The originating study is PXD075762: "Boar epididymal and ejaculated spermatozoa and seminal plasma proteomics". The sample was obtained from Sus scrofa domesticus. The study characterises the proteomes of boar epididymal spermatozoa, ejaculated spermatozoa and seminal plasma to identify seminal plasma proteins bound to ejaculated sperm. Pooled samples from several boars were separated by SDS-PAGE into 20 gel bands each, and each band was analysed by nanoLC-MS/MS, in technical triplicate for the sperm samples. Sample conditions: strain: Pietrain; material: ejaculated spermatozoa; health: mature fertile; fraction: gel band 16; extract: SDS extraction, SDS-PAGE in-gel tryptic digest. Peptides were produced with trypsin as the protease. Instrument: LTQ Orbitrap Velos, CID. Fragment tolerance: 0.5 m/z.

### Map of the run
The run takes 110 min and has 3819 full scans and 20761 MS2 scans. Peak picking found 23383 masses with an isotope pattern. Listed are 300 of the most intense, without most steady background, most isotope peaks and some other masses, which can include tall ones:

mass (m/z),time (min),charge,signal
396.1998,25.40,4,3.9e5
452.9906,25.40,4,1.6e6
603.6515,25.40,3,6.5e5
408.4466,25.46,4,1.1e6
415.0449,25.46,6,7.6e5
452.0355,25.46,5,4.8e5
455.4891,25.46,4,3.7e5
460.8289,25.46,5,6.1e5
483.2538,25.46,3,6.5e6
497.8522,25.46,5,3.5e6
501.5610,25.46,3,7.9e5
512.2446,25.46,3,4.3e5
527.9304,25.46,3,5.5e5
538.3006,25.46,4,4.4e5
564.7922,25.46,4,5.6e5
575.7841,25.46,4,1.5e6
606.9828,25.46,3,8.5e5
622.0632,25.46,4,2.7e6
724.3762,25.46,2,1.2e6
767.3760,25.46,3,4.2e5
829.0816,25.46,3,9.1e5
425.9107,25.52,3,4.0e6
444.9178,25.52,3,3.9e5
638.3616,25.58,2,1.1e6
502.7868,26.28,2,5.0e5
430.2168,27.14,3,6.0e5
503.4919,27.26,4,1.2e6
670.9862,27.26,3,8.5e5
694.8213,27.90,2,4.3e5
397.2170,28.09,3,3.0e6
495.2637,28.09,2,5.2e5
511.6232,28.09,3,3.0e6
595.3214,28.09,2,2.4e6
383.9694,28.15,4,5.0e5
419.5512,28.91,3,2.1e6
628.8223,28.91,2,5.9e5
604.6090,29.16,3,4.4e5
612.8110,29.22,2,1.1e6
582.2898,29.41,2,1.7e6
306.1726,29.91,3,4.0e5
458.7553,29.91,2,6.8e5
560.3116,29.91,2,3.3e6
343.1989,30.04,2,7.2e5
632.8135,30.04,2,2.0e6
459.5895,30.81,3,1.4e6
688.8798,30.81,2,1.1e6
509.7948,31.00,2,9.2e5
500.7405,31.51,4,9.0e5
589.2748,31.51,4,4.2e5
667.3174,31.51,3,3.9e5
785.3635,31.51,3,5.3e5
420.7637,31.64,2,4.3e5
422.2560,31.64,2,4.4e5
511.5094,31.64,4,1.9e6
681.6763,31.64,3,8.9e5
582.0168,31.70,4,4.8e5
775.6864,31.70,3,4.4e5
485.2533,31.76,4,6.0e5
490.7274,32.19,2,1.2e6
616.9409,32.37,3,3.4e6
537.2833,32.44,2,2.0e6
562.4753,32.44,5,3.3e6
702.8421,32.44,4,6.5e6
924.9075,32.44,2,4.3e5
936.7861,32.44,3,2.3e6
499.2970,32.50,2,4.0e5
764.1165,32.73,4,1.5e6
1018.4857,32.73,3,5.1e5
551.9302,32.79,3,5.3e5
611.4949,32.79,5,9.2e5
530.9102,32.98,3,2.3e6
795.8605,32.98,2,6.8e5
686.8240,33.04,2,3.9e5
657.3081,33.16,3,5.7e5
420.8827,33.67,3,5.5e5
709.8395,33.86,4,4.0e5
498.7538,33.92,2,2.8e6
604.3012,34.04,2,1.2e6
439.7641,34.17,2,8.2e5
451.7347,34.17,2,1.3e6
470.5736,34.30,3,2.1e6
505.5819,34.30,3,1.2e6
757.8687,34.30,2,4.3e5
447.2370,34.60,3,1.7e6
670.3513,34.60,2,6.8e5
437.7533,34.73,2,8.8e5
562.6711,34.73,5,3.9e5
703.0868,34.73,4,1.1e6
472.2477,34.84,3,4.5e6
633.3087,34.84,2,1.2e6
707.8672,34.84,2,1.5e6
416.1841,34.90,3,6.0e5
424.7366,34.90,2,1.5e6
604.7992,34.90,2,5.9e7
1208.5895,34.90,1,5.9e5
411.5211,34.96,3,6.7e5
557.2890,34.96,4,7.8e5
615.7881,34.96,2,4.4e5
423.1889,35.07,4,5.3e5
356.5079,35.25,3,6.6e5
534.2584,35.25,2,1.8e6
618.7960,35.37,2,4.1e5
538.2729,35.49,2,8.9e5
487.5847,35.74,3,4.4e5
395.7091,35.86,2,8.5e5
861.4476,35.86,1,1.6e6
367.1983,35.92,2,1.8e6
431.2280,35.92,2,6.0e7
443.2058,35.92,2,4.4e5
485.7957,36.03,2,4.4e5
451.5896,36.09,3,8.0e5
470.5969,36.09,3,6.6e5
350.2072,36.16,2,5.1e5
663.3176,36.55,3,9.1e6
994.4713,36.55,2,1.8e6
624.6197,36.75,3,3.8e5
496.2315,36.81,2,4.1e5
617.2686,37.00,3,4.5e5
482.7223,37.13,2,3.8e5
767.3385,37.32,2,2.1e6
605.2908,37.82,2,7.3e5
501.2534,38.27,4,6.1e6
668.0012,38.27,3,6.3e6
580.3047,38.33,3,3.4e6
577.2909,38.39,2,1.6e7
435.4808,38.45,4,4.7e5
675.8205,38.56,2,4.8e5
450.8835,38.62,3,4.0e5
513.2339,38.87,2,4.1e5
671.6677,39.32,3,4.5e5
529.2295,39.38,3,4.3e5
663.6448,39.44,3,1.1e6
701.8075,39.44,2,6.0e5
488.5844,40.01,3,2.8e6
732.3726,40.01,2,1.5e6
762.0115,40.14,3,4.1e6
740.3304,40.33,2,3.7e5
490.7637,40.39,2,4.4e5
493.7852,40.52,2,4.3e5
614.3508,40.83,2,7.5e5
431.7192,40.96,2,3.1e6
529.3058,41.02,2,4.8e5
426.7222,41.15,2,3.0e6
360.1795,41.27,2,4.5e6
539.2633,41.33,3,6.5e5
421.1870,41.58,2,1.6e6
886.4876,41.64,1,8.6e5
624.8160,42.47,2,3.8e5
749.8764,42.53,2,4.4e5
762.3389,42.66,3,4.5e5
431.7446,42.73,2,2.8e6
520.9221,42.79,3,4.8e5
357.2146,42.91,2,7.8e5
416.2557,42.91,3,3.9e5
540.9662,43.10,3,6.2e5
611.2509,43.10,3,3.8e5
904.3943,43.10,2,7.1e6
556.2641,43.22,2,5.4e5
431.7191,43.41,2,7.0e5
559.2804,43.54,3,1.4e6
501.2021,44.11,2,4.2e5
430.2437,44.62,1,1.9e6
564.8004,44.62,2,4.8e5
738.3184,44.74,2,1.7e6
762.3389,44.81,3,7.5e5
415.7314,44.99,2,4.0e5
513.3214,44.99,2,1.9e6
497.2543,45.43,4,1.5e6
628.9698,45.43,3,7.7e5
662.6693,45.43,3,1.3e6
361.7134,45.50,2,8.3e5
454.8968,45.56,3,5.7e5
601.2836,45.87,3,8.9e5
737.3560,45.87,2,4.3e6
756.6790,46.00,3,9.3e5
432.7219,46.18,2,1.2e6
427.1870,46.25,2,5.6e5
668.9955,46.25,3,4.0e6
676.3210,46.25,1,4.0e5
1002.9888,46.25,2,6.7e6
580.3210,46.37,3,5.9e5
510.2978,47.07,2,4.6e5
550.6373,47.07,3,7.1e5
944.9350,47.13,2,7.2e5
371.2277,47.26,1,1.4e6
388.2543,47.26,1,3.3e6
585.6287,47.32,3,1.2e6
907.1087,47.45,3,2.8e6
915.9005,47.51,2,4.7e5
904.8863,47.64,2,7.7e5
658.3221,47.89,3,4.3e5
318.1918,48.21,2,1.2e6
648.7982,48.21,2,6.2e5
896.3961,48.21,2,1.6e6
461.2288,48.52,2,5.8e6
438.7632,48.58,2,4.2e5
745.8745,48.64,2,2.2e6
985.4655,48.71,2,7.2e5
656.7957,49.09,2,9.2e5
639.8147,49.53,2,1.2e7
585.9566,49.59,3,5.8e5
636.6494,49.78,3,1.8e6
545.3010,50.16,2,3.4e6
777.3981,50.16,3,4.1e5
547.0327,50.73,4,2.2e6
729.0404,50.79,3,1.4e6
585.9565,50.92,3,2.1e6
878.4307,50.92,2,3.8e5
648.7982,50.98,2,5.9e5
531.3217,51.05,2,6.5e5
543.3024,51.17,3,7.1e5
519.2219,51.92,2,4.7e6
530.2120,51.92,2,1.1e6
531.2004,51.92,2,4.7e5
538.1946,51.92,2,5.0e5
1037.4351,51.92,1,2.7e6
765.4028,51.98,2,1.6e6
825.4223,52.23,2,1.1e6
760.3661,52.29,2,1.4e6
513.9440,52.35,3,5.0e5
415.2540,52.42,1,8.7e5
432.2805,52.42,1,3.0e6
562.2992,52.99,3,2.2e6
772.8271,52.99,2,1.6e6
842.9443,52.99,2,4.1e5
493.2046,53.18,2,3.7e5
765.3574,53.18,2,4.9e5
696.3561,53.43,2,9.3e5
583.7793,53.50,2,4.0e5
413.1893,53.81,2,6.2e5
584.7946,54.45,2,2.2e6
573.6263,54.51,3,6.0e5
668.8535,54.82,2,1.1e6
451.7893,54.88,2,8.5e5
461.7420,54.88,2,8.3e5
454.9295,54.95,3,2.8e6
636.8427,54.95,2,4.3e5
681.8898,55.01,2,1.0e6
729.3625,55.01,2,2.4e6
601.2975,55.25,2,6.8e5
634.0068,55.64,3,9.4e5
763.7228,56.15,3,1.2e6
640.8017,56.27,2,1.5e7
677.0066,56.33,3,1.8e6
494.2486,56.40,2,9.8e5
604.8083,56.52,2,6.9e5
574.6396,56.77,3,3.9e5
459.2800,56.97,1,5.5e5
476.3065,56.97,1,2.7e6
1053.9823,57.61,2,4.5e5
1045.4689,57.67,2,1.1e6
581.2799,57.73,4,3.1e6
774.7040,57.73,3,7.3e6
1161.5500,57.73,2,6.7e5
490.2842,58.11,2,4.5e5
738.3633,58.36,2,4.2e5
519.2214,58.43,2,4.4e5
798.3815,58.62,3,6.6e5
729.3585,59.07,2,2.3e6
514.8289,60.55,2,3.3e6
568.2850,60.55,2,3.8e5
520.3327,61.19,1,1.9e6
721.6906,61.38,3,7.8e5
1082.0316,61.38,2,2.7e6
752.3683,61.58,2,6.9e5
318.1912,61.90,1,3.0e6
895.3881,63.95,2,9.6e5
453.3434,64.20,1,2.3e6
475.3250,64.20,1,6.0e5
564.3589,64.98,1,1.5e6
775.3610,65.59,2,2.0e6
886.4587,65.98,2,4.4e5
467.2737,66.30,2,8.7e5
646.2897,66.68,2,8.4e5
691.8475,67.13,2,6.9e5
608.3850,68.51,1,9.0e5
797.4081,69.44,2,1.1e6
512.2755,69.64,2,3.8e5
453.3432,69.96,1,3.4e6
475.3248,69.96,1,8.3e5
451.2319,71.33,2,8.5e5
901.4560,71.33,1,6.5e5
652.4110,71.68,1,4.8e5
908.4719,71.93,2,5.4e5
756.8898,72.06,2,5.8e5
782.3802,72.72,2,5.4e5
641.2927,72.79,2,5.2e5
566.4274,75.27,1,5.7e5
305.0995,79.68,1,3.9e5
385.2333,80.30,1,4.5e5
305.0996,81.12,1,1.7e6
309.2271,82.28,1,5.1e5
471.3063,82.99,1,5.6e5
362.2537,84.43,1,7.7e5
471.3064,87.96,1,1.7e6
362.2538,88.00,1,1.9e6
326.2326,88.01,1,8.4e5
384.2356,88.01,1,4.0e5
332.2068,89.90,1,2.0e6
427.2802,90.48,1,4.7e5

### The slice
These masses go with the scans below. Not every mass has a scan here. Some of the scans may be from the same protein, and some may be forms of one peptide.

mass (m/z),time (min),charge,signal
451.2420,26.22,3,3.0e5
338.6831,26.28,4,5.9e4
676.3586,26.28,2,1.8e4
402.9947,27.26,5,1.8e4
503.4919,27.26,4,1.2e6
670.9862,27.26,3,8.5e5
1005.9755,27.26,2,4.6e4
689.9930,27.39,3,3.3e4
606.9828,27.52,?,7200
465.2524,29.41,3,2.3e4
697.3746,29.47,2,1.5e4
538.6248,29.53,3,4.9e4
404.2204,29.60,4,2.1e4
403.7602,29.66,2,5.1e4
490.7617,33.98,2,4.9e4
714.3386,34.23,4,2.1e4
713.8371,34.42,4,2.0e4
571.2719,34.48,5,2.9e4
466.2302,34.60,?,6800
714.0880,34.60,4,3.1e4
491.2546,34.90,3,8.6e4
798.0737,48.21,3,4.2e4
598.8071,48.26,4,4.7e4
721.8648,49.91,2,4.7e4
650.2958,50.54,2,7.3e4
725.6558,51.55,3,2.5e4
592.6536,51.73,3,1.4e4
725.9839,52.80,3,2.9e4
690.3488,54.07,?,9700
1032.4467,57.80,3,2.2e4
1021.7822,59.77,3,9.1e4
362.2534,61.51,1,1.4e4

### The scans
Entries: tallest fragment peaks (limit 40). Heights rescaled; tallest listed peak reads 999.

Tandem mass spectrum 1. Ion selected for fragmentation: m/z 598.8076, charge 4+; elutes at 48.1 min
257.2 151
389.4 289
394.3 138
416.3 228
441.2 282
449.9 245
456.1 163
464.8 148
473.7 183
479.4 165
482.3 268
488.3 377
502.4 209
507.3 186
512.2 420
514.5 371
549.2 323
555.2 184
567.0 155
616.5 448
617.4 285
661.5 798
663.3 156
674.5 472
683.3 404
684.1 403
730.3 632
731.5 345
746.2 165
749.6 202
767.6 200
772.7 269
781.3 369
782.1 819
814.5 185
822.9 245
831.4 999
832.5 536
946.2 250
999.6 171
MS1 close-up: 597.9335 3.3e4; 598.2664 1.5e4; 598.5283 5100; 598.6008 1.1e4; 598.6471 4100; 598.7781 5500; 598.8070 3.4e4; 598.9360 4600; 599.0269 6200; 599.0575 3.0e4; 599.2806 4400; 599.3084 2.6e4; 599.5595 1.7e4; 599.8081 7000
Interpreted peaks: y3 +LEK (389.4), y4 +L (502.4), y5 +N (616.5), y6 +N (730.3), y7 +T (831.4), y9^2 +PV (514.5), b8 (999.6), b12^2 (683.3), b12^3 (456.1), b14^2 +PV (781.3), b15^3 +T (555.2), b17^2 +NN (946.2), b20^3 +LLE (749.6), y7-NH3 (814.5), b12-H2O^2 (674.5), b14-H2O^2 (772.7), y6 M+1 (731.5), y7 M+1 (832.5)
ID: LC[+57.0215]QHFEALHAGTPVTNNLLEK
Confidence: fairly confident, 90%
Source protein: Sperm acrosome associated 9 (A0A4X1T5H9)

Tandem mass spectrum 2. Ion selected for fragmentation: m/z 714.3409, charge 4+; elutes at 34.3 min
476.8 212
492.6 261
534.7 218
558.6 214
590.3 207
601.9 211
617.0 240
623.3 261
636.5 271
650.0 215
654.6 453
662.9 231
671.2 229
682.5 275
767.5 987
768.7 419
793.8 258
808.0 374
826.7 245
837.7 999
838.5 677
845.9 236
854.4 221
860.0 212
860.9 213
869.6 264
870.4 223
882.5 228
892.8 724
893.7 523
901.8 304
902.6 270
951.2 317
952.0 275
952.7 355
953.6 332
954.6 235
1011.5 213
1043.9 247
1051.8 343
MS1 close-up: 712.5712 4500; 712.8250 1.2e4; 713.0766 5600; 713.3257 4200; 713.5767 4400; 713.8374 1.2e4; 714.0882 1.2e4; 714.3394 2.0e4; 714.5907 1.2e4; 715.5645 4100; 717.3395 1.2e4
Interpreted peaks: y13^2 (837.7), y14^2 +Q (901.8), y15^2 +V (951.2), y17^2 +GQ (1043.9), b6 (654.6), b7 +I (767.5), b9 +GQ (952.7), b10 +V (1051.8), b6-H2O (636.5), b7 M+1 (768.7)
ID: IRPISSIGQVQSYM[+15.9949]EHHC[+57.0215]HNATDR via the M+2 peak
Confidence: leaning, 65%
Not ruled out: IRPISSIGQVQSYM[+15.9949]EHHC[+57.0215]HN[+0.9840]ATDR via the M+1 peak (doubtful, 5%); IRPISSIGQVQSYMEH[+15.9949]HC[+57.0215]HNATDR via the M+2 peak (doubtful, 5%); IRPISSIGQVQSYMEHH[+15.9949]C[+57.0215]HNATDR via the M+2 peak (doubtful, 5%)
Source protein: Sperm acrosome associated 9 (A0A4X1T5H9)

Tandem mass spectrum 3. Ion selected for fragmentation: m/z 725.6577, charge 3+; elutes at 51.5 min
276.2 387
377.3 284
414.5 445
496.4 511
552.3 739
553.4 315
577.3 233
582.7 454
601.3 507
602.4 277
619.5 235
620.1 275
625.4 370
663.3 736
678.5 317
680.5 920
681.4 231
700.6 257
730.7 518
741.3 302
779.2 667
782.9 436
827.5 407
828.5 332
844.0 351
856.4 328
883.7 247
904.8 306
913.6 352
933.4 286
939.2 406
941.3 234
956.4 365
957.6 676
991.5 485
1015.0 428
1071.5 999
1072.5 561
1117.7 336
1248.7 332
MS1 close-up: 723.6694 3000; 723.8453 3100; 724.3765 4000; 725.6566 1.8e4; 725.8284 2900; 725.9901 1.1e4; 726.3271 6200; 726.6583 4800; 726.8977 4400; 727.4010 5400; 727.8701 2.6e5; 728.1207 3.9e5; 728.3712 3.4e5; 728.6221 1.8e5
Interpreted peaks: y5 (552.3), y6 +Q (680.5), y7 +F (827.5), y7^2 (414.5), y8 +E (956.4), y9 +D (1071.5), y13^2 (779.2), y16^2 +DLE (957.6), b3 +M[+15.9949]ND (377.3), b5 +LE (619.5), b8 +EKD (991.5), b8^2 (496.4), b14^2 (856.4), b16^2 +NG (941.3), b5-H2O or b10-H2O^2 (601.3), y5 M+1 (553.4), y6 M+1 (681.4), y9 M+1 (1072.5)
ID: M[+15.9949]NDLEEKDIDEFQSNGFK
Confidence: confident, 99%
Source protein: UPAR/Ly6 domain-containing protein (A0A8D0KAB6)

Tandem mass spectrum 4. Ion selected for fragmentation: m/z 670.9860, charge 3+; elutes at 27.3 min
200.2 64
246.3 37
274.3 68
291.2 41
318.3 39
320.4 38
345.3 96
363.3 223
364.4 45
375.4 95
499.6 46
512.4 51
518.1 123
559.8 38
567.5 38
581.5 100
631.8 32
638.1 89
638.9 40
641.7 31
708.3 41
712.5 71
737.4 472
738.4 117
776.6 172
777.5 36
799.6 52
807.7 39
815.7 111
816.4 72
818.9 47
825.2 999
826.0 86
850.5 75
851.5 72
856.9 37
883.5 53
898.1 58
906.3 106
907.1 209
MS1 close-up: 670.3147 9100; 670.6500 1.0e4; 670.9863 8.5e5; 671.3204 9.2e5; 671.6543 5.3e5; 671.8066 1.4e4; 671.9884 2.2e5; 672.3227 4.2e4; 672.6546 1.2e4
Interpreted peaks: y2 +AR (246.3), y3 +E (375.4), y6 +SC[+57.0215]D (737.4), y7 +L (850.5), y13^2 (776.6), y13^3 (518.1), y14^2 +P (825.2), y15^2 +Y (906.3), b2 +AK (200.2), b3 +Y (363.3), b6 +PHD (712.5), b10^2 (581.5), b11^2 +L (638.1), b15^2 (883.5), b3-H2O (345.3), b3 M+1 (364.4), y6 M+1 (738.4)
ID: AKYPHDVVNHLSC[+57.0215]DEAR
Confidence: confident, 99%
Source protein: Sperm acrosome associated 9 (A0A4X1T5H9)

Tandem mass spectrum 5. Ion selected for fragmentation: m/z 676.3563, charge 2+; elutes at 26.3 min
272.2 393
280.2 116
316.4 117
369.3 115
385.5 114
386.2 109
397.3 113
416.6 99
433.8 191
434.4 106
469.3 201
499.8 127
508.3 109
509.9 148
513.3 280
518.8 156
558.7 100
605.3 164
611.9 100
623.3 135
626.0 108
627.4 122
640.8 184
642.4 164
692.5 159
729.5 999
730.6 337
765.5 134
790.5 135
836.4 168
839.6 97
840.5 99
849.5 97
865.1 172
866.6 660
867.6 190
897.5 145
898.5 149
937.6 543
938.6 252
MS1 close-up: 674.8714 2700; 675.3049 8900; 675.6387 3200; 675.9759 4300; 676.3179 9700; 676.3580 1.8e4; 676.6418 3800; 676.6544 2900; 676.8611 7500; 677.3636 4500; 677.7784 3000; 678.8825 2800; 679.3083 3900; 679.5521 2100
Interpreted peaks: y2 +PR (272.2), y4 +KL (513.3), y5 +E (642.4), y6 +S (729.5), y7 +H (866.6), y7^2 (433.8), y8 +A (937.6), y9^2 +V (518.8), y10^2 +W (611.9), b5 (623.3), y7-NH3 (849.5), b3-H2O (397.3), b5-H2O (605.3), b6-H2O (692.5), y8^2 or b4-NH3 (469.3), y6 M+1 (730.6), y7 M+1 (867.6), y8 M+1 (938.6)
ID: EWVAHSEKLPR
Confidence: confident, 99%
Source protein: Sperm acrosome associated 9 (A0A4X1T5H9)

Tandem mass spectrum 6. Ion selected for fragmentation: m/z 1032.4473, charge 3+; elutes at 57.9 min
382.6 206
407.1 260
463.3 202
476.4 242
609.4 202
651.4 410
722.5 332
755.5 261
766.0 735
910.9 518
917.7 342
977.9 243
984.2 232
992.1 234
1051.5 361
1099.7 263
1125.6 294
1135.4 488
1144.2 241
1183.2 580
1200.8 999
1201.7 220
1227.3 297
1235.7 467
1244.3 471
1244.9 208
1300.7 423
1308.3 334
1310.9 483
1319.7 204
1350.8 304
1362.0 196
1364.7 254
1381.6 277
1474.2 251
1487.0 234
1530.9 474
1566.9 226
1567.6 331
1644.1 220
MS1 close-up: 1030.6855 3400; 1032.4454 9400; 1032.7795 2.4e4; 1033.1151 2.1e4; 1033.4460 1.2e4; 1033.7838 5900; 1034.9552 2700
Interpreted peaks: y4 (609.4), y13 (1530.9), y13^2 (766.0), b3 +YKD (407.1), b10 (1125.6), b19^2 (1051.5), b21^2 +DA (1144.2), b22^2 +L (1200.8), b23^2 +S (1244.3), y3-NH3 (463.3), b4-H2O (476.4), b20-H2O^2 (1099.7), b21-H2O^2 (1135.4)
ID: YKDSTSLDQSPTEIPGHEDDALSEW[+31.9898]NE
Confidence: tentative, 40%
Source protein: Sperm acrosome membrane-associated protein 1 (SPACA1, D5K8A9), if the peptide is right

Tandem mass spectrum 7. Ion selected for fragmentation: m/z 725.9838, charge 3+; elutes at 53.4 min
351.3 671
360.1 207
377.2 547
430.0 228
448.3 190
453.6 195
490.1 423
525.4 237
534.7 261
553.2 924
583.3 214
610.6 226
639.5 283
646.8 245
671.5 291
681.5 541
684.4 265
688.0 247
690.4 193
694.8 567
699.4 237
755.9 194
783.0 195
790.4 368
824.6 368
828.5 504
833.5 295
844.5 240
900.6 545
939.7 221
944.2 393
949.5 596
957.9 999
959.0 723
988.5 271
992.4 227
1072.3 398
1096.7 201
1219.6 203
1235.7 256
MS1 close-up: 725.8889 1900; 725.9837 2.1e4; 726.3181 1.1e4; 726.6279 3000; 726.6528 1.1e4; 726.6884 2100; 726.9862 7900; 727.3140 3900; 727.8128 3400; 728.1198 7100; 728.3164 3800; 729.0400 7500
Interpreted peaks: y3 +GFK (351.3), y5 +SN[+0.9840] (553.2), y6 +Q (681.5), y7 +F (828.5), y9 +DE (1072.3), y15^2 (900.6), y16^2 +D (957.9), b3 +M[+15.9949]ND (377.2), b4 +L (490.1), b10 (1219.6), b10^2 (610.6), y4-H2O (448.3), b3-NH3 (360.1)
ID: M[+15.9949]NDLEEKDIDEFQSN[+0.9840]GFK
Confidence: fairly confident, 95%
Source protein: UPAR/Ly6 domain-containing protein (A0A8D0KAB6)

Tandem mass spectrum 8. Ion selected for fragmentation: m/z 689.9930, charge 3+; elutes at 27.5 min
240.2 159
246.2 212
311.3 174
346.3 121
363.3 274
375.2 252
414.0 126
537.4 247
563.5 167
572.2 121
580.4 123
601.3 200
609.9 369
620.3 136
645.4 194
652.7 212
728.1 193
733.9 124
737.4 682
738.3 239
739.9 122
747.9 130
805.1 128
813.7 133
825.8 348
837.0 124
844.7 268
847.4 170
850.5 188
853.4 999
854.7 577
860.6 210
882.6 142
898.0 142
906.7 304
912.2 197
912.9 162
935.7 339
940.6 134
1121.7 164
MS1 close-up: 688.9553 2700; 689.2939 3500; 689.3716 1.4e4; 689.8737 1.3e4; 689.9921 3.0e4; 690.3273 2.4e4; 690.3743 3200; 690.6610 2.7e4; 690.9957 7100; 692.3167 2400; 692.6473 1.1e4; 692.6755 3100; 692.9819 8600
Interpreted peaks: y2 +AR (246.2), y3 +E (375.2), y6 +SC[+57.0215]D (737.4), y7 +L (850.5), y13^2 (805.1), y14^2 +P (853.4), b3 +AKY (363.3), b10^2 (609.9), b14^2 (847.4), b15^2 +E (912.2), b3-NH3 (346.3), y6 M+1 (738.3)
ID: AKYPH[+57.0215]DVVNHLSC[+57.0215]DEAR
Confidence: doubtful, 20%
Not ruled out: AKYPHDVVNH[+57.0215]LSC[+57.0215]DEAR (doubtful, 10%); AKYPHD[+57.0215]VVNHLSC[+57.0215]DEAR (doubtful, 5%)
The site of the modification is ambiguous.
Source protein: Sperm acrosome associated 9 (A0A4X1T5H9), if the peptide is right

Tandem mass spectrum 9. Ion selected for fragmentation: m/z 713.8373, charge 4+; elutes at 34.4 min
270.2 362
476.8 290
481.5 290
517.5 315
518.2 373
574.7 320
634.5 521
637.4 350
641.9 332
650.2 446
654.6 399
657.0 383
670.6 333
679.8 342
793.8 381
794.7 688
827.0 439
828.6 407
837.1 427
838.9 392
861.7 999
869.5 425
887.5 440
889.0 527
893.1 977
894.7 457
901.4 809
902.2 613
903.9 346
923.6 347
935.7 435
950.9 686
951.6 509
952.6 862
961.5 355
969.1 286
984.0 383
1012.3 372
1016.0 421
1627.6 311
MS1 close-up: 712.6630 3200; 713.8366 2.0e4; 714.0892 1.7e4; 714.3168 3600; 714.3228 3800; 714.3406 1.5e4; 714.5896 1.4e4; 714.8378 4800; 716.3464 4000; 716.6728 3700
Interpreted peaks: y12^2 (793.8), y14^2 +QS (901.4), y15^2 +V (950.9), b2 +IR (270.2), b9 (952.6), b9^2 (476.8)
ID: IRPISSIGQVQSYM[+15.9949]EHHC[+57.0215]HNATDR
Confidence: fairly confident, 90%
Source protein: Sperm acrosome associated 9 (A0A4X1T5H9)

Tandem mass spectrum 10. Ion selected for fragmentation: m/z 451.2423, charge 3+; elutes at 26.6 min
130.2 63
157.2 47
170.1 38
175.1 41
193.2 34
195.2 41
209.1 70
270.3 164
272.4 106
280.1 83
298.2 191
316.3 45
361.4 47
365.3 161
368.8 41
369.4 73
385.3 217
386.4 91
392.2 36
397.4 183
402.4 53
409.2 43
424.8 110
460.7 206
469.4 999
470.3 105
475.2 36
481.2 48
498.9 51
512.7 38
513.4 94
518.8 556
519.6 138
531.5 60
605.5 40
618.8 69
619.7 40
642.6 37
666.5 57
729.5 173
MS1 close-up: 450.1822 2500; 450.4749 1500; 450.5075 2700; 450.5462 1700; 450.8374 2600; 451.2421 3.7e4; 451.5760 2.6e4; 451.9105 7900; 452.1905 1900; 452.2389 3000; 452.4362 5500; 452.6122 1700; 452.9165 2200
Same neutral mass as scan 5, in a different charge state and at about the same time. The peaks in common include scan 5's y2, y4, y5, y6 and y9^2.
Interpreted peaks: y1 +R (175.1), y2 +P (272.4), y3 +L (385.3), y3^2 (193.2), y4 +K (513.4), y5 +E (642.6), y6 +S (729.5), y6^2 (365.3), y8^2 +AH (469.4), y9^2 +V (518.8), b2 +EW (316.3), y1-H2O (157.2), y7-H2O^2 (424.8), b2-H2O (298.2)
ID: EWVAHSEKLPR
Confidence: confident, 99%
Source protein: Sperm acrosome associated 9 (A0A4X1T5H9)

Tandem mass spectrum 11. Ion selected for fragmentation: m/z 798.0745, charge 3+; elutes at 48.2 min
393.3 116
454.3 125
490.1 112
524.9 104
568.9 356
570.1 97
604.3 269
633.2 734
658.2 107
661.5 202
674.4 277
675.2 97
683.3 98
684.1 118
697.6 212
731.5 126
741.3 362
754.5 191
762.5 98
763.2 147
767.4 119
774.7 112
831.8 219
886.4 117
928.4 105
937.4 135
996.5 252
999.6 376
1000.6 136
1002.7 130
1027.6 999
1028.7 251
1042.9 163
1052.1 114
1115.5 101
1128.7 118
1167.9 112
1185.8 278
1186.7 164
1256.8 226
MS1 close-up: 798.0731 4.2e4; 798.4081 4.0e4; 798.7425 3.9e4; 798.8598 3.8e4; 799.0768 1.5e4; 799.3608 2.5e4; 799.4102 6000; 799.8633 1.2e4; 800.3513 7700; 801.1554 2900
Interpreted peaks: y9 (1027.6), y10 +T (1128.7), y11 +G (1185.8), y12 +A (1256.8), y13^2 +H (697.6), y18^2 (996.5), b7 (886.4), b8 +L (999.6), b9^2 +H (568.9), b10^2 +A (604.3), b11^2 +G (633.2), b12^2 +T (683.3), b18^2 (1002.7), b12-H2O^2 (674.4), b8 M+1 (1000.6), y9 M+1 (1028.7), y11 M+1 (1186.7)
ID: LC[+57.0215]QHFEALHAGTPVTNNLLEK
Confidence: confident, 99%
Source protein: Sperm acrosome associated 9 (A0A4X1T5H9)

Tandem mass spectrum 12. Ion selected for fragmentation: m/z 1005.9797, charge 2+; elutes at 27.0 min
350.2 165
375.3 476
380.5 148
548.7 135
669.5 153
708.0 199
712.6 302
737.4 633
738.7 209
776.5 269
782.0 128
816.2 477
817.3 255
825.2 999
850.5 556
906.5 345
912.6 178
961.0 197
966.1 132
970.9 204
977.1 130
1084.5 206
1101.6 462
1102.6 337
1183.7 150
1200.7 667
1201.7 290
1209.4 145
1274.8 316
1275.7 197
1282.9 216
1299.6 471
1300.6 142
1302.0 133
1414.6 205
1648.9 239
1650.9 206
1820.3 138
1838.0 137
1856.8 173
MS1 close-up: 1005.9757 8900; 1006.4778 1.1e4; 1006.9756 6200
Same neutral mass as scan 4, in a different charge state and at about the same time. Recurring here: scan 4's b6, y3, y6, y7, y13^2, y14^2 and y15^2.
Interpreted peaks: y3 +EAR (375.3), y6 +SC[+57.0215]D (737.4), y7 +L (850.5), y9 +NH (1101.6), y10 +V (1200.7), y11 +V (1299.6), y12 +D (1414.6), y12^2 (708.0), y13^2 +H (776.5), y14 +P (1648.9), y14^2 (825.2), y15^2 +Y (906.5), y16^2 +K (970.9), b6 (712.6), b11 (1274.8), y9-NH3 (1084.5), y10-NH3 (1183.7), y14-H2O^2 (816.2), y9 M+1 (1102.6), y10 M+1 (1201.7), b11 M+1 (1275.7), y11 M+1 (1300.6)
ID: AKYPHDVVNHLSC[+57.0215]DEAR
Confidence: confident, 99%
Source protein: Sperm acrosome associated 9 (A0A4X1T5H9)

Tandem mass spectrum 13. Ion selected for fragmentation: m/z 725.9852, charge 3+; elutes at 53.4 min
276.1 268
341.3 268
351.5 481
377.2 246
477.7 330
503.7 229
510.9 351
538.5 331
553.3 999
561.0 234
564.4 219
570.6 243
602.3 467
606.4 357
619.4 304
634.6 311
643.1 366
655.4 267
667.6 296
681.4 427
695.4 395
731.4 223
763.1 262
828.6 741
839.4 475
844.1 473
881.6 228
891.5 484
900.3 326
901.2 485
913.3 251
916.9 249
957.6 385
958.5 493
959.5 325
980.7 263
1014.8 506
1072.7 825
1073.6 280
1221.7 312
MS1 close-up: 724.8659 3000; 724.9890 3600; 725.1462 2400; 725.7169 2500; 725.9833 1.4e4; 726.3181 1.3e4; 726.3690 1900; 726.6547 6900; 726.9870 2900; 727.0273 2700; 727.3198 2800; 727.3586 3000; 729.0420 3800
Same precursor as scan 7 and at about the same time. The peaks in common include scan 7's b3, y3, y6, y7, y9 and y15^2.
Interpreted peaks: y3 +GFK (351.5), y6 +QSN[+0.9840] (681.4), y6^2 (341.3), y7 +F (828.6), y8 +E (957.6), y9 +D (1072.7), y14^2 (844.1), y15^2 +L (900.3), b3 +M[+15.9949]ND (377.2), b5 +LE (619.4), b15^2 (913.3), b6-NH3 (731.4), y9 M+1 (1073.6)
ID: M[+15.9949]NDLEEKDIDEFQSN[+0.9840]GFK
Confidence: fairly confident, 95%
Source protein: UPAR/Ly6 domain-containing protein (A0A8D0KAB6)

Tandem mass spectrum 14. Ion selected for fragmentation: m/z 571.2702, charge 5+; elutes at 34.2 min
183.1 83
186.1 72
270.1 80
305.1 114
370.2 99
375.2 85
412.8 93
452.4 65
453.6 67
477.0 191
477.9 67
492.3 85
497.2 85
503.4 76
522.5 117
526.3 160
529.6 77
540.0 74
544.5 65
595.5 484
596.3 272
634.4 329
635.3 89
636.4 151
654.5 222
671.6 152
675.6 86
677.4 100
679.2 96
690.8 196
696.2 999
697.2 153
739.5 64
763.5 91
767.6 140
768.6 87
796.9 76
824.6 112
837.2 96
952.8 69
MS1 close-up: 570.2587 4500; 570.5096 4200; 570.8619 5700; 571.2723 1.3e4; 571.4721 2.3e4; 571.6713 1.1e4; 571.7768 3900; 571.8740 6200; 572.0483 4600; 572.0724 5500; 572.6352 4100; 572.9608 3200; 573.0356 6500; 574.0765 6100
Same neutral mass as scan 9, in a different charge state and at about the same time. The peaks in common include scan 9's b2, b9 and b9^2.
Interpreted peaks: y16^3 (677.4), y17^3 +G (696.2), b2 +IR (270.1), b6 (654.5), b7 +I (767.6), b8 +G (824.6), b8^2 (412.8), b9 +Q (952.8), b9^2 (477.0), b10^2 +V (526.3), y14-H2O^3 (595.5), b6-H2O (636.4), a4 (452.4), b7 M+1 (768.6)
ID: IRPISSIGQVQSYM[+15.9949]EHHC[+57.0215]HNATDR
Confidence: fairly confident, 90%
Source protein: Sperm acrosome associated 9 (A0A4X1T5H9)

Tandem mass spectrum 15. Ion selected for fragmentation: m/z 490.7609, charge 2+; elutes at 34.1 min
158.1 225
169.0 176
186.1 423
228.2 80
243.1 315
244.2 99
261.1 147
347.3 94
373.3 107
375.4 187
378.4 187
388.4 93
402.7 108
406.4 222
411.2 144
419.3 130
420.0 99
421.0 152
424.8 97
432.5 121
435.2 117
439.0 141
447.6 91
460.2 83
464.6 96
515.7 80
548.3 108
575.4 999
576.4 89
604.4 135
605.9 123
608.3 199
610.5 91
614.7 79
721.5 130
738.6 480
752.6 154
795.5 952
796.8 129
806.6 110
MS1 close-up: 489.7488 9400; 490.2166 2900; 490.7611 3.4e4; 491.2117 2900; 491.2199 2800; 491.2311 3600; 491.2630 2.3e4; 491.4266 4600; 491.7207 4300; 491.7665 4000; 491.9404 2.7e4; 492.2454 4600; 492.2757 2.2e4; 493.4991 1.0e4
Interpreted peaks: y3 +SLR (375.4), y5 +TV (575.4), y6 +Y (738.6), y7 +G (795.5), b2 +NA (186.1), b3 +G (243.1), b4 +Y (406.4), b8 (806.6), b2-NH3 (169.0), a2 or y1-NH3 (158.1), y5 M+1 (576.4)
ID: NAGYTVSLR
Confidence: confident, 98%
Source protein: Synaptojanin-2-binding protein (SYNJ2BP, A0A8D0RDC2)

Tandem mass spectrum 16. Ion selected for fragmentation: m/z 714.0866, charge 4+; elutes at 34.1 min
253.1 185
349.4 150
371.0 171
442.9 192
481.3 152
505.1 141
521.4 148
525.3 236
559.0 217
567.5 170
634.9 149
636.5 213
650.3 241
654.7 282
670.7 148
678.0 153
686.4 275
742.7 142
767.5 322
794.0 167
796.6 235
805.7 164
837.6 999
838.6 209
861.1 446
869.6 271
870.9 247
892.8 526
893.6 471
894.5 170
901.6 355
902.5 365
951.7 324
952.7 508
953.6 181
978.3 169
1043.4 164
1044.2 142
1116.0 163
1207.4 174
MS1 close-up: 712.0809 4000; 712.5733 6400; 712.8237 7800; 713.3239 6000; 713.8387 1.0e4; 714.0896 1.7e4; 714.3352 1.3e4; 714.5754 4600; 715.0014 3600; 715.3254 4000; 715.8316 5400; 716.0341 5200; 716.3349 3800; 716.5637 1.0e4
Interpreted peaks: y12^2 (794.0), y13^2 +S (837.6), y13^3 (559.0), y14^2 +Q (901.6), y17^2 +GQV (1043.4), b5 (567.5), b6 +S (654.7), b7 +I (767.5), b9 +GQ (952.7), b3-H2O (349.4), b6-H2O (636.5), a8 (796.6), b9 M+1 (953.6)
ID: IRPISSIGQVQSYM[+15.9949]EHHC[+57.0215]HNATDR via the M+1 peak
Confidence: leaning, 75%
Not ruled out: IRPISSIGQVQSYM[+15.9949]EHHC[+57.0215]HN[+0.9840]ATDR (doubtful, 5%)
Source protein: Sperm acrosome associated 9 (A0A4X1T5H9), if the peptide is right

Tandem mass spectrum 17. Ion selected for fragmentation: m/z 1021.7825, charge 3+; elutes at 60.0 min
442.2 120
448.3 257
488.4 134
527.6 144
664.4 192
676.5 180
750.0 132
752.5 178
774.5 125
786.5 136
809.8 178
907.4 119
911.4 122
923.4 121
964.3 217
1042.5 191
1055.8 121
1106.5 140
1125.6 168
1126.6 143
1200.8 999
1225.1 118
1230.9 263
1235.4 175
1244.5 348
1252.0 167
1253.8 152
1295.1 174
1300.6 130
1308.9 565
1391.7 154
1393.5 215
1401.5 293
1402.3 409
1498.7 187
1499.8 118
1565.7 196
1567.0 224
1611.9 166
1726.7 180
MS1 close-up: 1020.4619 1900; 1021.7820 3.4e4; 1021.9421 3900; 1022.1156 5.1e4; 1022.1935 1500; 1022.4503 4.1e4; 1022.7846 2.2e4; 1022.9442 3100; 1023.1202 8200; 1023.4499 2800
Interpreted peaks: y3 +WNE (448.3), y5 +SE (664.4), y12 (1401.5), y13 +P (1498.7), y13^2 (750.0), y14 +I (1611.9), b10 (1125.6), b14 (1565.7), b22^2 (1200.8), b23^2 +S (1244.5), b24^2 +E (1308.9), b14-H2O^2 (774.5), y22^2 or b23-H2O^2 (1235.4), b10 M+1 (1126.6), y13 M+1 (1499.8)
ID: YKDSTSLDQSPTEIPGHEDDALSEWNE
Confidence: fairly confident, 90%
Source protein: Sperm acrosome membrane-associated protein 1 (SPACA1, D5K8A9)

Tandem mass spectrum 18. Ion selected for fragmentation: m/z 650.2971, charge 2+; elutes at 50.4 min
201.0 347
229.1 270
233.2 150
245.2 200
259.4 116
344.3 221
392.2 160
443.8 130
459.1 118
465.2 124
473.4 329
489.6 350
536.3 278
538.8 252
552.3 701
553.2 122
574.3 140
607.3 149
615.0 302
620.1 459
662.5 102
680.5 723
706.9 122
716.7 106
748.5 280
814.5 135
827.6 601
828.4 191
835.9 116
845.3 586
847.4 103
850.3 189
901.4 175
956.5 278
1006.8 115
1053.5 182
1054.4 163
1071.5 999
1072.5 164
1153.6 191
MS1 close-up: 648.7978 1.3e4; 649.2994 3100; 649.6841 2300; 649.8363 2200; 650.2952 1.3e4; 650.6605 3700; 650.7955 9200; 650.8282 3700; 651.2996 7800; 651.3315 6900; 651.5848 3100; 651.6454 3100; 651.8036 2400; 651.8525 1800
Relative to scan 3, this peptide measures about 875.37 Da lighter. Recurring here: scan 3's y5, y6, y7, y8 and y9.
Interpreted peaks: y4 (465.2), y5 +S (552.3), y6 +Q (680.5), y7 +F (827.6), y8 +E (956.5), y9 +D (1071.5), y9^2 (536.3), b2 +DI (229.1), b3 +D (344.3), b4 +E (473.4), b5 +F (620.1), b6 +Q (748.5), b10 (1153.6), y6-H2O (662.5), y9-H2O (1053.5), a2 (201.0), y5 M+1 (553.2), y7 M+1 (828.4), y9 M+1 (1072.5)
ID: DIDEFQSNGFK
Confidence: confident, 99%
Source protein: UPAR/Ly6 domain-containing protein (A0A8D0KAB6)

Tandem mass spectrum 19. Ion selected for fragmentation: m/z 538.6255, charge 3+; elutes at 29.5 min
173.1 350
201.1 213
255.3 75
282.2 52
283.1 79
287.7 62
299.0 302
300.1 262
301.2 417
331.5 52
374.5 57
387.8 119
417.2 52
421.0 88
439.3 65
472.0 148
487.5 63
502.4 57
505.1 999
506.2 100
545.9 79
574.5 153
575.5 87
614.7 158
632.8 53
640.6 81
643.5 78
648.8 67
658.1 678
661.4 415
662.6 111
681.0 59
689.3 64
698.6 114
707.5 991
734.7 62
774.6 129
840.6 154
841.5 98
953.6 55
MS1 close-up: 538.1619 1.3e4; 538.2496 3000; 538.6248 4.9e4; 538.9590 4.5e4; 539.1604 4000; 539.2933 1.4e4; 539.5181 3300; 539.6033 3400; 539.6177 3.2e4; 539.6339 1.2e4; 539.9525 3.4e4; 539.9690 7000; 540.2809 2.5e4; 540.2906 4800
Interpreted peaks: y3 +RAK (374.5), y4 +L (487.5), y5 +S (574.5), y5^2 (287.7), y6 +S (661.4), y6^2 (331.5), y7 +L (774.6), y7^2 (387.8), y9^2 +ND (502.4), y10^2 +S (545.9), y11^2 +H (614.7), y12^2 +S (658.1), y12^3 (439.3), y13^2 +V (707.5), y13^3 (472.0), b2 +SL (201.1), b8 (840.6), b8^2 (421.0), b9 +L (953.6), b14^2 (734.7), y6-H2O (643.5), b3-H2O (282.2), a2 (173.1), y13-H2O^2 or b13^2 (698.6), y6 M+1 (662.6), b8 M+1 (841.5)
ID: SLVSHSNDLSSLRAK
Confidence: confident, 99%
Source protein: Sperm acrosome associated 9 (A0A4X1T5H9)

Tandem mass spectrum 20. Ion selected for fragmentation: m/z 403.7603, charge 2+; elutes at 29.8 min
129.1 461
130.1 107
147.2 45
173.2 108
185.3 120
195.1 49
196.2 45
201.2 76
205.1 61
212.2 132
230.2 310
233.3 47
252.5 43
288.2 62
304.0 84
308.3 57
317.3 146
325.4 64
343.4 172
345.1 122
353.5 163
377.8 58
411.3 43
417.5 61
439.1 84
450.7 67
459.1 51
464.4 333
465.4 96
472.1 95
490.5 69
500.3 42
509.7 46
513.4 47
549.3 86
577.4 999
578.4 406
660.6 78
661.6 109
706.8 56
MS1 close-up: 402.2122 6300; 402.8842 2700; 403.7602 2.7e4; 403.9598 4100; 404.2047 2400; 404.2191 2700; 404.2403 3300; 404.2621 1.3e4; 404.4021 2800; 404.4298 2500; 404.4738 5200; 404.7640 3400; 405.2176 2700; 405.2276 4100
Interpreted peaks: y1 +K (147.2), y3 +GL (317.3), y4 +F (464.4), y5 +I (577.4), y6^2 +K (353.5), b2 +TK (230.2), b3 +I (343.4), b4 +F (490.5), b6 +GL (660.6), y1-H2O (129.1), b2-H2O (212.2), b3-H2O (325.4), y4 M+1 (465.4), y5 M+1 (578.4)
ID: TKIFGLK
Confidence: confident, 99%
Source protein: Uncharacterized protein (A0A8D1DKE7)

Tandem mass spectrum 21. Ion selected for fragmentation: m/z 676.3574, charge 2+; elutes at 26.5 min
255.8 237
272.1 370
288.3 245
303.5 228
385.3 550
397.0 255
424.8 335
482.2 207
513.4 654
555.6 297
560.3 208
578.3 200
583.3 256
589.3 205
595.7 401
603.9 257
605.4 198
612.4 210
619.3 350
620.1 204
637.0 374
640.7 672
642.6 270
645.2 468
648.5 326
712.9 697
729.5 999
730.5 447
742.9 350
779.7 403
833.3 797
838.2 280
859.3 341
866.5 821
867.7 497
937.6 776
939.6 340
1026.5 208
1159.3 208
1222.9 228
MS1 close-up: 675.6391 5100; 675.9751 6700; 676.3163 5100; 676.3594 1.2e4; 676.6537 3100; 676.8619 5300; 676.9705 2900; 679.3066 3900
The same precursor as scan 5 and at about the same time. Recurring here: that scan's y4, y5, y6, y7 and y8.
Interpreted peaks: y3 +LPR (385.3), y4 +K (513.4), y5 +E (642.6), y6 +S (729.5), y7 +H (866.5), y8 +A (937.6), y10 +WV (1222.9), b10^2 (589.3), b5-H2O (605.4), a2 (288.3), y6 M+1 (730.5), y7 M+1 (867.7)
ID: EWVAHSEKLPR
Confidence: confident, 99%
Source protein: Sperm acrosome associated 9 (A0A4X1T5H9)

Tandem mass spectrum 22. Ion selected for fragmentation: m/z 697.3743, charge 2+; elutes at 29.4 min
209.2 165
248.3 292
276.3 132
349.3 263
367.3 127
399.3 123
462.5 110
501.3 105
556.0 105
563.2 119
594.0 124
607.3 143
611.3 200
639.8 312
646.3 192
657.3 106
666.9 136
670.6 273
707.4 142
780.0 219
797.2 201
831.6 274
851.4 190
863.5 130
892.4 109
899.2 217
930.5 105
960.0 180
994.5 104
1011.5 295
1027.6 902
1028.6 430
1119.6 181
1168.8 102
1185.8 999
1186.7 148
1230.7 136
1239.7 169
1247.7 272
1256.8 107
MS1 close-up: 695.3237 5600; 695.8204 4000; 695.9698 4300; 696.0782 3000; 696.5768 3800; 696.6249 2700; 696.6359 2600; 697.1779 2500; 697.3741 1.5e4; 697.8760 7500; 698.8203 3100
Compared with scan 11, this peptide measures about 998.47 Da lighter. Shared peaks include scan 11's y9, y11 and y12.
Interpreted peaks: y2 +EK (276.3), y7 (831.6), y8 +V (930.5), y9 +P (1027.6), y11 +GT (1185.8), y12 +A (1256.8), b2 +HA (209.2), b4 +GT (367.3), b6 +PV (563.2), b9 +TNN (892.4), b12 +LLE (1247.7), y12-NH3 (1239.7), b3-H2O (248.3), b4-H2O (349.3), b7-H2O (646.3), b12-NH3 (1230.7), y9 M+1 (1028.6), y11 M+1 (1186.7)
ID: HAGTPVTNNLLEK
Confidence: confident, 99%
Source protein: Sperm acrosome associated 9 (A0A4X1T5H9)

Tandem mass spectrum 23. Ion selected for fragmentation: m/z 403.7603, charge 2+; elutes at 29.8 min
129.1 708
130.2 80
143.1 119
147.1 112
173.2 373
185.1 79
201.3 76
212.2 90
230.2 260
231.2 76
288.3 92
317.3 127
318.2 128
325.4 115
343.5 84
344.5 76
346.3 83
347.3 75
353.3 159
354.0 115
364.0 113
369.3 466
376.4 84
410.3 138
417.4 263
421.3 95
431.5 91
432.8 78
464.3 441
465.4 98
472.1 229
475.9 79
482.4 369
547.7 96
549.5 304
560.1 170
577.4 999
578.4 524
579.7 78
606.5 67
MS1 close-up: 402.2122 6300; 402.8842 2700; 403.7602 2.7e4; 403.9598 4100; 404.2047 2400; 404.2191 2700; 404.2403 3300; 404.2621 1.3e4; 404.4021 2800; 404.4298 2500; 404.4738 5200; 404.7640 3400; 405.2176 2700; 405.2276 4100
The same precursor as scan 20 and at about the same time. Shared peaks include that scan's b2, y1, y3, y4, y5 and y6^2.
Interpreted peaks: y1 +K (147.1), y3 +GL (317.3), y4 +F (464.3), y5 +I (577.4), y6^2 +K (353.3), b2 +TK (230.2), y1-H2O (129.1), b2-H2O (212.2), b3-H2O (325.4), y4 M+1 (465.4)
ID: TKIFGLK
Confidence: confident, 99%
Source protein: Uncharacterized protein (A0A8D1DKE7)

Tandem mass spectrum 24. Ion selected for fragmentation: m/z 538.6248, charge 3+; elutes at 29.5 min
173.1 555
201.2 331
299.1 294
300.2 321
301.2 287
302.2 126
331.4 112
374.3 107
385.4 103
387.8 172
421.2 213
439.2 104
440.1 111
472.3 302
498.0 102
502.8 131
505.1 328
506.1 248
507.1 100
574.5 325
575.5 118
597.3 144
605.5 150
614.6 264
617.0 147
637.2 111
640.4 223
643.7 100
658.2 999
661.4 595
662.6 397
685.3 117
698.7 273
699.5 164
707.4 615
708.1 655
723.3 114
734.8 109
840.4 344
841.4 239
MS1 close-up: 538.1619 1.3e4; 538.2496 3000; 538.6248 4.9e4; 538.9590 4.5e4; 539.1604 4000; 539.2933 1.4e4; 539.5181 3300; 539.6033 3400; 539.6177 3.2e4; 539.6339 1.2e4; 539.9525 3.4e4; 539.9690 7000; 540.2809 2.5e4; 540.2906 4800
Same precursor as scan 19 and at about the same time. Shared peaks include scan 19's y6^2, y7^2, y9^2, y11^2, y12^2, y12^3, y13^2 and y13^3.
Interpreted peaks: y3 +RAK (374.3), y5 +SL (574.5), y6 +S (661.4), y6^2 (331.4), y7^2 +L (387.8), y9^2 +ND (502.8), y11^2 +HS (614.6), y12^2 +S (658.2), y12^3 (439.2), y13^2 +V (707.4), y13^3 (472.3), b2 +SL (201.2), b3 +V (300.2), b8 (840.4), b8^2 (421.2), b14^2 (734.8), y11-H2O^2 (605.5), a2 (173.1), y5 M+1 (575.5), b8 M+1 (841.4)
ID: SLVSHSNDLSSLRAK
Confidence: confident, 99%
Source protein: Sperm acrosome associated 9 (A0A4X1T5H9)

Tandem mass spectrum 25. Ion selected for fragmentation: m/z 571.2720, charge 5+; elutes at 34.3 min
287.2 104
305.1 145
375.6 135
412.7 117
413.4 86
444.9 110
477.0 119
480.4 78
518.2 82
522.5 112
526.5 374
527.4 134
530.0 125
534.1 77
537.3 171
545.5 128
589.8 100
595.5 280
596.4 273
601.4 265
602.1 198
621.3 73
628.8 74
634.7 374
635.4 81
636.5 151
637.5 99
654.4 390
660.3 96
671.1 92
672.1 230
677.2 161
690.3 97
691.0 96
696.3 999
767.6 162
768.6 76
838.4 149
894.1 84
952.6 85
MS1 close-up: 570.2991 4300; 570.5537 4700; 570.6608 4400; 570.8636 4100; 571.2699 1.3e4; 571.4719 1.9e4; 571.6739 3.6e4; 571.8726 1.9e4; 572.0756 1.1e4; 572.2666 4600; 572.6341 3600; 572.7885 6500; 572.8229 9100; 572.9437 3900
The same precursor as scan 14 and at about the same time. The peaks in common include that scan's b6, b7, b8^2, b9, b9^2, b10^2 and y16^3.
Interpreted peaks: y14^3 (601.4), y15^3 +V (634.7), y16^3 +Q (677.2), b4 (480.4), b6 +SS (654.4), b7 +I (767.6), b8^2 +G (412.7), b9 +Q (952.6), b9^2 (477.0), b10^2 +V (526.5), b6-H2O (636.5), y17^3 or y6-NH3 (696.3), b7 M+1 (768.6)
ID: IRPISSIGQVQSYM[+15.9949]EHHC[+57.0215]HNATDR
Confidence: fairly confident, 90%
Source protein: Sperm acrosome associated 9 (A0A4X1T5H9)

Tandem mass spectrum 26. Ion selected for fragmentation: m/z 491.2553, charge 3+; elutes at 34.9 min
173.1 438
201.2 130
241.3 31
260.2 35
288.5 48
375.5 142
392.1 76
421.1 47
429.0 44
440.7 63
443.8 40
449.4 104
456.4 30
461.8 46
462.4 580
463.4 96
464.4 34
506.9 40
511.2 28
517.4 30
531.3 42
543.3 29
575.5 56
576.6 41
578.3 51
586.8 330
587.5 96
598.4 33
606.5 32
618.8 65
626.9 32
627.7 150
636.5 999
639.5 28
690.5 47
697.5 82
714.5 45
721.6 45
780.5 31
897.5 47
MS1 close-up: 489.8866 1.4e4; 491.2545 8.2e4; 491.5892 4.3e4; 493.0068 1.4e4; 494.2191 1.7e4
Against scan 24, the neutral mass is about 142.11 Da lighter. Recurring here: that scan's b2. Moved by the same mass, divided by the ion's charge: scan 24's y11^2 to 543.3 (y9^2 here), y12^2 to 586.8 (y10^2 here), y13^2 to 636.5 (y11^2 here).
Interpreted peaks: y3 +SLR (375.5), y4 +S (462.4), y5 +L (575.5), y6 +D (690.5), y9^2 +H[+57.0215]SN (543.3), y10^2 +S (586.8), y11^2 +V (636.5), b2 +SL (201.2), b8 (897.5), b8^2 (449.4), y11-H2O^2 (627.7), a2 (173.1), y4 M+1 (463.4)
ID: SLVSH[+57.0215]SNDLSSLR
Confidence: leaning, 65%
Source protein: Sperm acrosome associated 9 (A0A4X1T5H9), if the peptide is right

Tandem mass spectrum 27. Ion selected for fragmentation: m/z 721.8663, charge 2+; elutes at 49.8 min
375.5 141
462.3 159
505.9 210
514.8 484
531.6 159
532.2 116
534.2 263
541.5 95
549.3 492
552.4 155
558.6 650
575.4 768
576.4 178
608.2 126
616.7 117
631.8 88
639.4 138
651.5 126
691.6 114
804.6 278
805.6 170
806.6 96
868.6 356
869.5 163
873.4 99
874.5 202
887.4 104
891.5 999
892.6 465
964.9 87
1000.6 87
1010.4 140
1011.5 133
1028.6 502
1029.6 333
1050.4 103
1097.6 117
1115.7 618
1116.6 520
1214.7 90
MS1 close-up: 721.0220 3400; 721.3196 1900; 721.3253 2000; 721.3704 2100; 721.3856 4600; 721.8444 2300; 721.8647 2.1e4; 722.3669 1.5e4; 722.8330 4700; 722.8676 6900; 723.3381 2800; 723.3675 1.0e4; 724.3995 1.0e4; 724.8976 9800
Interpreted peaks: y3 +SLR (375.5), y4 +S (462.3), y5 +L (575.4), y7 +ND (804.6), y8 +S (891.5), y9 +H (1028.6), y9^2 (514.8), y10 +S (1115.7), y10^2 (558.6), y11 +V (1214.7), y11^2 (608.2), b5 (552.4), b6 +S (639.4), b8 +ND (868.6), y8-NH3 (874.5), y10-H2O (1097.6), b5-H2O (534.2), y5 M+1 (576.4), y7 M+1 (805.6), b8 M+1 (869.5), y8 M+1 (892.6), y9 M+1 (1029.6), y10 M+1 (1116.6)
ID: [+27.9949]-SLVSHSNDLSSLR
Confidence: fairly confident, 85%
Source protein: Sperm acrosome associated 9 (A0A4X1T5H9)

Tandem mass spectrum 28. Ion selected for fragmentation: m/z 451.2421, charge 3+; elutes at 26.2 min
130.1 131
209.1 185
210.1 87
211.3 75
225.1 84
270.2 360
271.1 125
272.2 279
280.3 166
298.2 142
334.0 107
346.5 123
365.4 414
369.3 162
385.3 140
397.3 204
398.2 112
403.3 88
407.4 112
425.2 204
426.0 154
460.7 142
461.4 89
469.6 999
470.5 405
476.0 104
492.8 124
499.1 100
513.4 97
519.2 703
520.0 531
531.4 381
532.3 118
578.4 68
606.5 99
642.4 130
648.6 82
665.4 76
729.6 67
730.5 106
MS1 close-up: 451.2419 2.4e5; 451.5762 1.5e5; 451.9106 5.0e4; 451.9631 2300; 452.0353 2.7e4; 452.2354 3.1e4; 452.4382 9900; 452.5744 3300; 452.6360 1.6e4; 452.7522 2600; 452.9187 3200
The same precursor as scan 10 and at about the same time. Shared peaks include that scan's y2, y3, y4, y5, y6, y6^2, y8^2 and y9^2.
Interpreted peaks: y2 +PR (272.2), y3 +L (385.3), y4 +K (513.4), y5 +E (642.4), y6 +S (729.6), y6^2 (365.4), y8^2 +AH (469.6), y9^2 +V (519.2), b2-H2O (298.2), b3-H2O (397.3), y9^3 or b6-H2O^2 (346.5)
ID: EWVAHSEKLPR
Confidence: confident, 99%
Source protein: Sperm acrosome associated 9 (A0A4X1T5H9)

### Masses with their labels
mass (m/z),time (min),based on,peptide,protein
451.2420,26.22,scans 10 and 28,EWVAHSEKLPR,Sperm acrosome associated 9 (A0A4X1T5H9)
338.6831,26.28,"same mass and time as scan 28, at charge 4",EWVAHSEKLPR,Sperm acrosome associated 9 (A0A4X1T5H9)
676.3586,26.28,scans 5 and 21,EWVAHSEKLPR,Sperm acrosome associated 9 (A0A4X1T5H9)
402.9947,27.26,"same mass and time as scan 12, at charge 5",AKYPHDVVNHLSC[+57.0215]DEAR,Sperm acrosome associated 9 (A0A4X1T5H9)
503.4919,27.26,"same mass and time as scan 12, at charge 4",AKYPHDVVNHLSC[+57.0215]DEAR,Sperm acrosome associated 9 (A0A4X1T5H9)
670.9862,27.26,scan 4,AKYPHDVVNHLSC[+57.0215]DEAR,Sperm acrosome associated 9 (A0A4X1T5H9)
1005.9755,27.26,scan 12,AKYPHDVVNHLSC[+57.0215]DEAR,Sperm acrosome associated 9 (A0A4X1T5H9)
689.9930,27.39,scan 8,AKYPH[+57.0215]DVVNHLSC[+57.0215]DEAR (only a guess),"Sperm acrosome associated 9 (A0A4X1T5H9), if the peptide is right"
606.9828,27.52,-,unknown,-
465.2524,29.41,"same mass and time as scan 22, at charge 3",HAGTPVTNNLLEK,Sperm acrosome associated 9 (A0A4X1T5H9)
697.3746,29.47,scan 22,HAGTPVTNNLLEK,Sperm acrosome associated 9 (A0A4X1T5H9)
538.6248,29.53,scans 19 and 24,SLVSHSNDLSSLRAK,Sperm acrosome associated 9 (A0A4X1T5H9)
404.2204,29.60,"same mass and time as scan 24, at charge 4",SLVSHSNDLSSLRAK,Sperm acrosome associated 9 (A0A4X1T5H9)
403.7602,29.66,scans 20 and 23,TKIFGLK,Uncharacterized protein (A0A8D1DKE7)
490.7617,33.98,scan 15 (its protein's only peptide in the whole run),NAGYTVSLR,SYNJ2BP (rests on one peptide)
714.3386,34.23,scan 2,IRPISSIGQVQSYM[+15.9949]EHHC[+57.0215]HNATDR via the M+2 peak (modification uncertain),Sperm acrosome associated 9 (A0A4X1T5H9)
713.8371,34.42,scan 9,IRPISSIGQVQSYM[+15.9949]EHHC[+57.0215]HNATDR,Sperm acrosome associated 9 (A0A4X1T5H9)
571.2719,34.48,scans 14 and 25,IRPISSIGQVQSYM[+15.9949]EHHC[+57.0215]HNATDR,Sperm acrosome associated 9 (A0A4X1T5H9)
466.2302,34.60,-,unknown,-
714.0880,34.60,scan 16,IRPISSIGQVQSYM[+15.9949]EHHC[+57.0215]HNATDR via the M+1 peak (uncertain),"Sperm acrosome associated 9 (A0A4X1T5H9), if the peptide is right"
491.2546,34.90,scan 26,SLVSH[+57.0215]SNDLSSLR (uncertain),"Sperm acrosome associated 9 (A0A4X1T5H9), if the peptide is right"
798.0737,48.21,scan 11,LC[+57.0215]QHFEALHAGTPVTNNLLEK,Sperm acrosome associated 9 (A0A4X1T5H9)
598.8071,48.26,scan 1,LC[+57.0215]QHFEALHAGTPVTNNLLEK,Sperm acrosome associated 9 (A0A4X1T5H9)
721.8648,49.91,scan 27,[+27.9949]-SLVSHSNDLSSLR,Sperm acrosome associated 9 (A0A4X1T5H9)
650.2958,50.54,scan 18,DIDEFQSNGFK,UPAR/Ly6 domain-containing protein (A0A8D0KAB6)
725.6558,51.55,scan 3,M[+15.9949]NDLEEKDIDEFQSNGFK,UPAR/Ly6 domain-containing protein (A0A8D0KAB6)
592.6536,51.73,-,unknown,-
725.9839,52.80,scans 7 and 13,M[+15.9949]NDLEEKDIDEFQSN[+0.9840]GFK,UPAR/Ly6 domain-containing protein (A0A8D0KAB6)
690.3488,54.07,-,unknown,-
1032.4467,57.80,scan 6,YKDSTSLDQSPTEIPGHEDDALSEW[+31.9898]NE (only a guess),"SPACA1, if the peptide is right"
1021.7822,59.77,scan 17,YKDSTSLDQSPTEIPGHEDDALSEWNE,SPACA1
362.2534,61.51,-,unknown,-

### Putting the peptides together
- Scans 1, 2, 4, 5, 9, 10, 11, 12, 14, 19, 21, 22, 24, 25, 27 and 28: 7 peptides of Sperm acrosome associated 9 (A0A4X1T5H9). These scans cover residues 42-65, 81-101, 104-133 and 152-162 of its 223 residues. Scans 8, 16 and 26 may belong here too.
- Scans 3, 7, 13 and 18: 2 peptides of UPAR/Ly6 domain-containing protein (A0A8D0KAB6). These scans cover residues 36-53 of its 151 residues.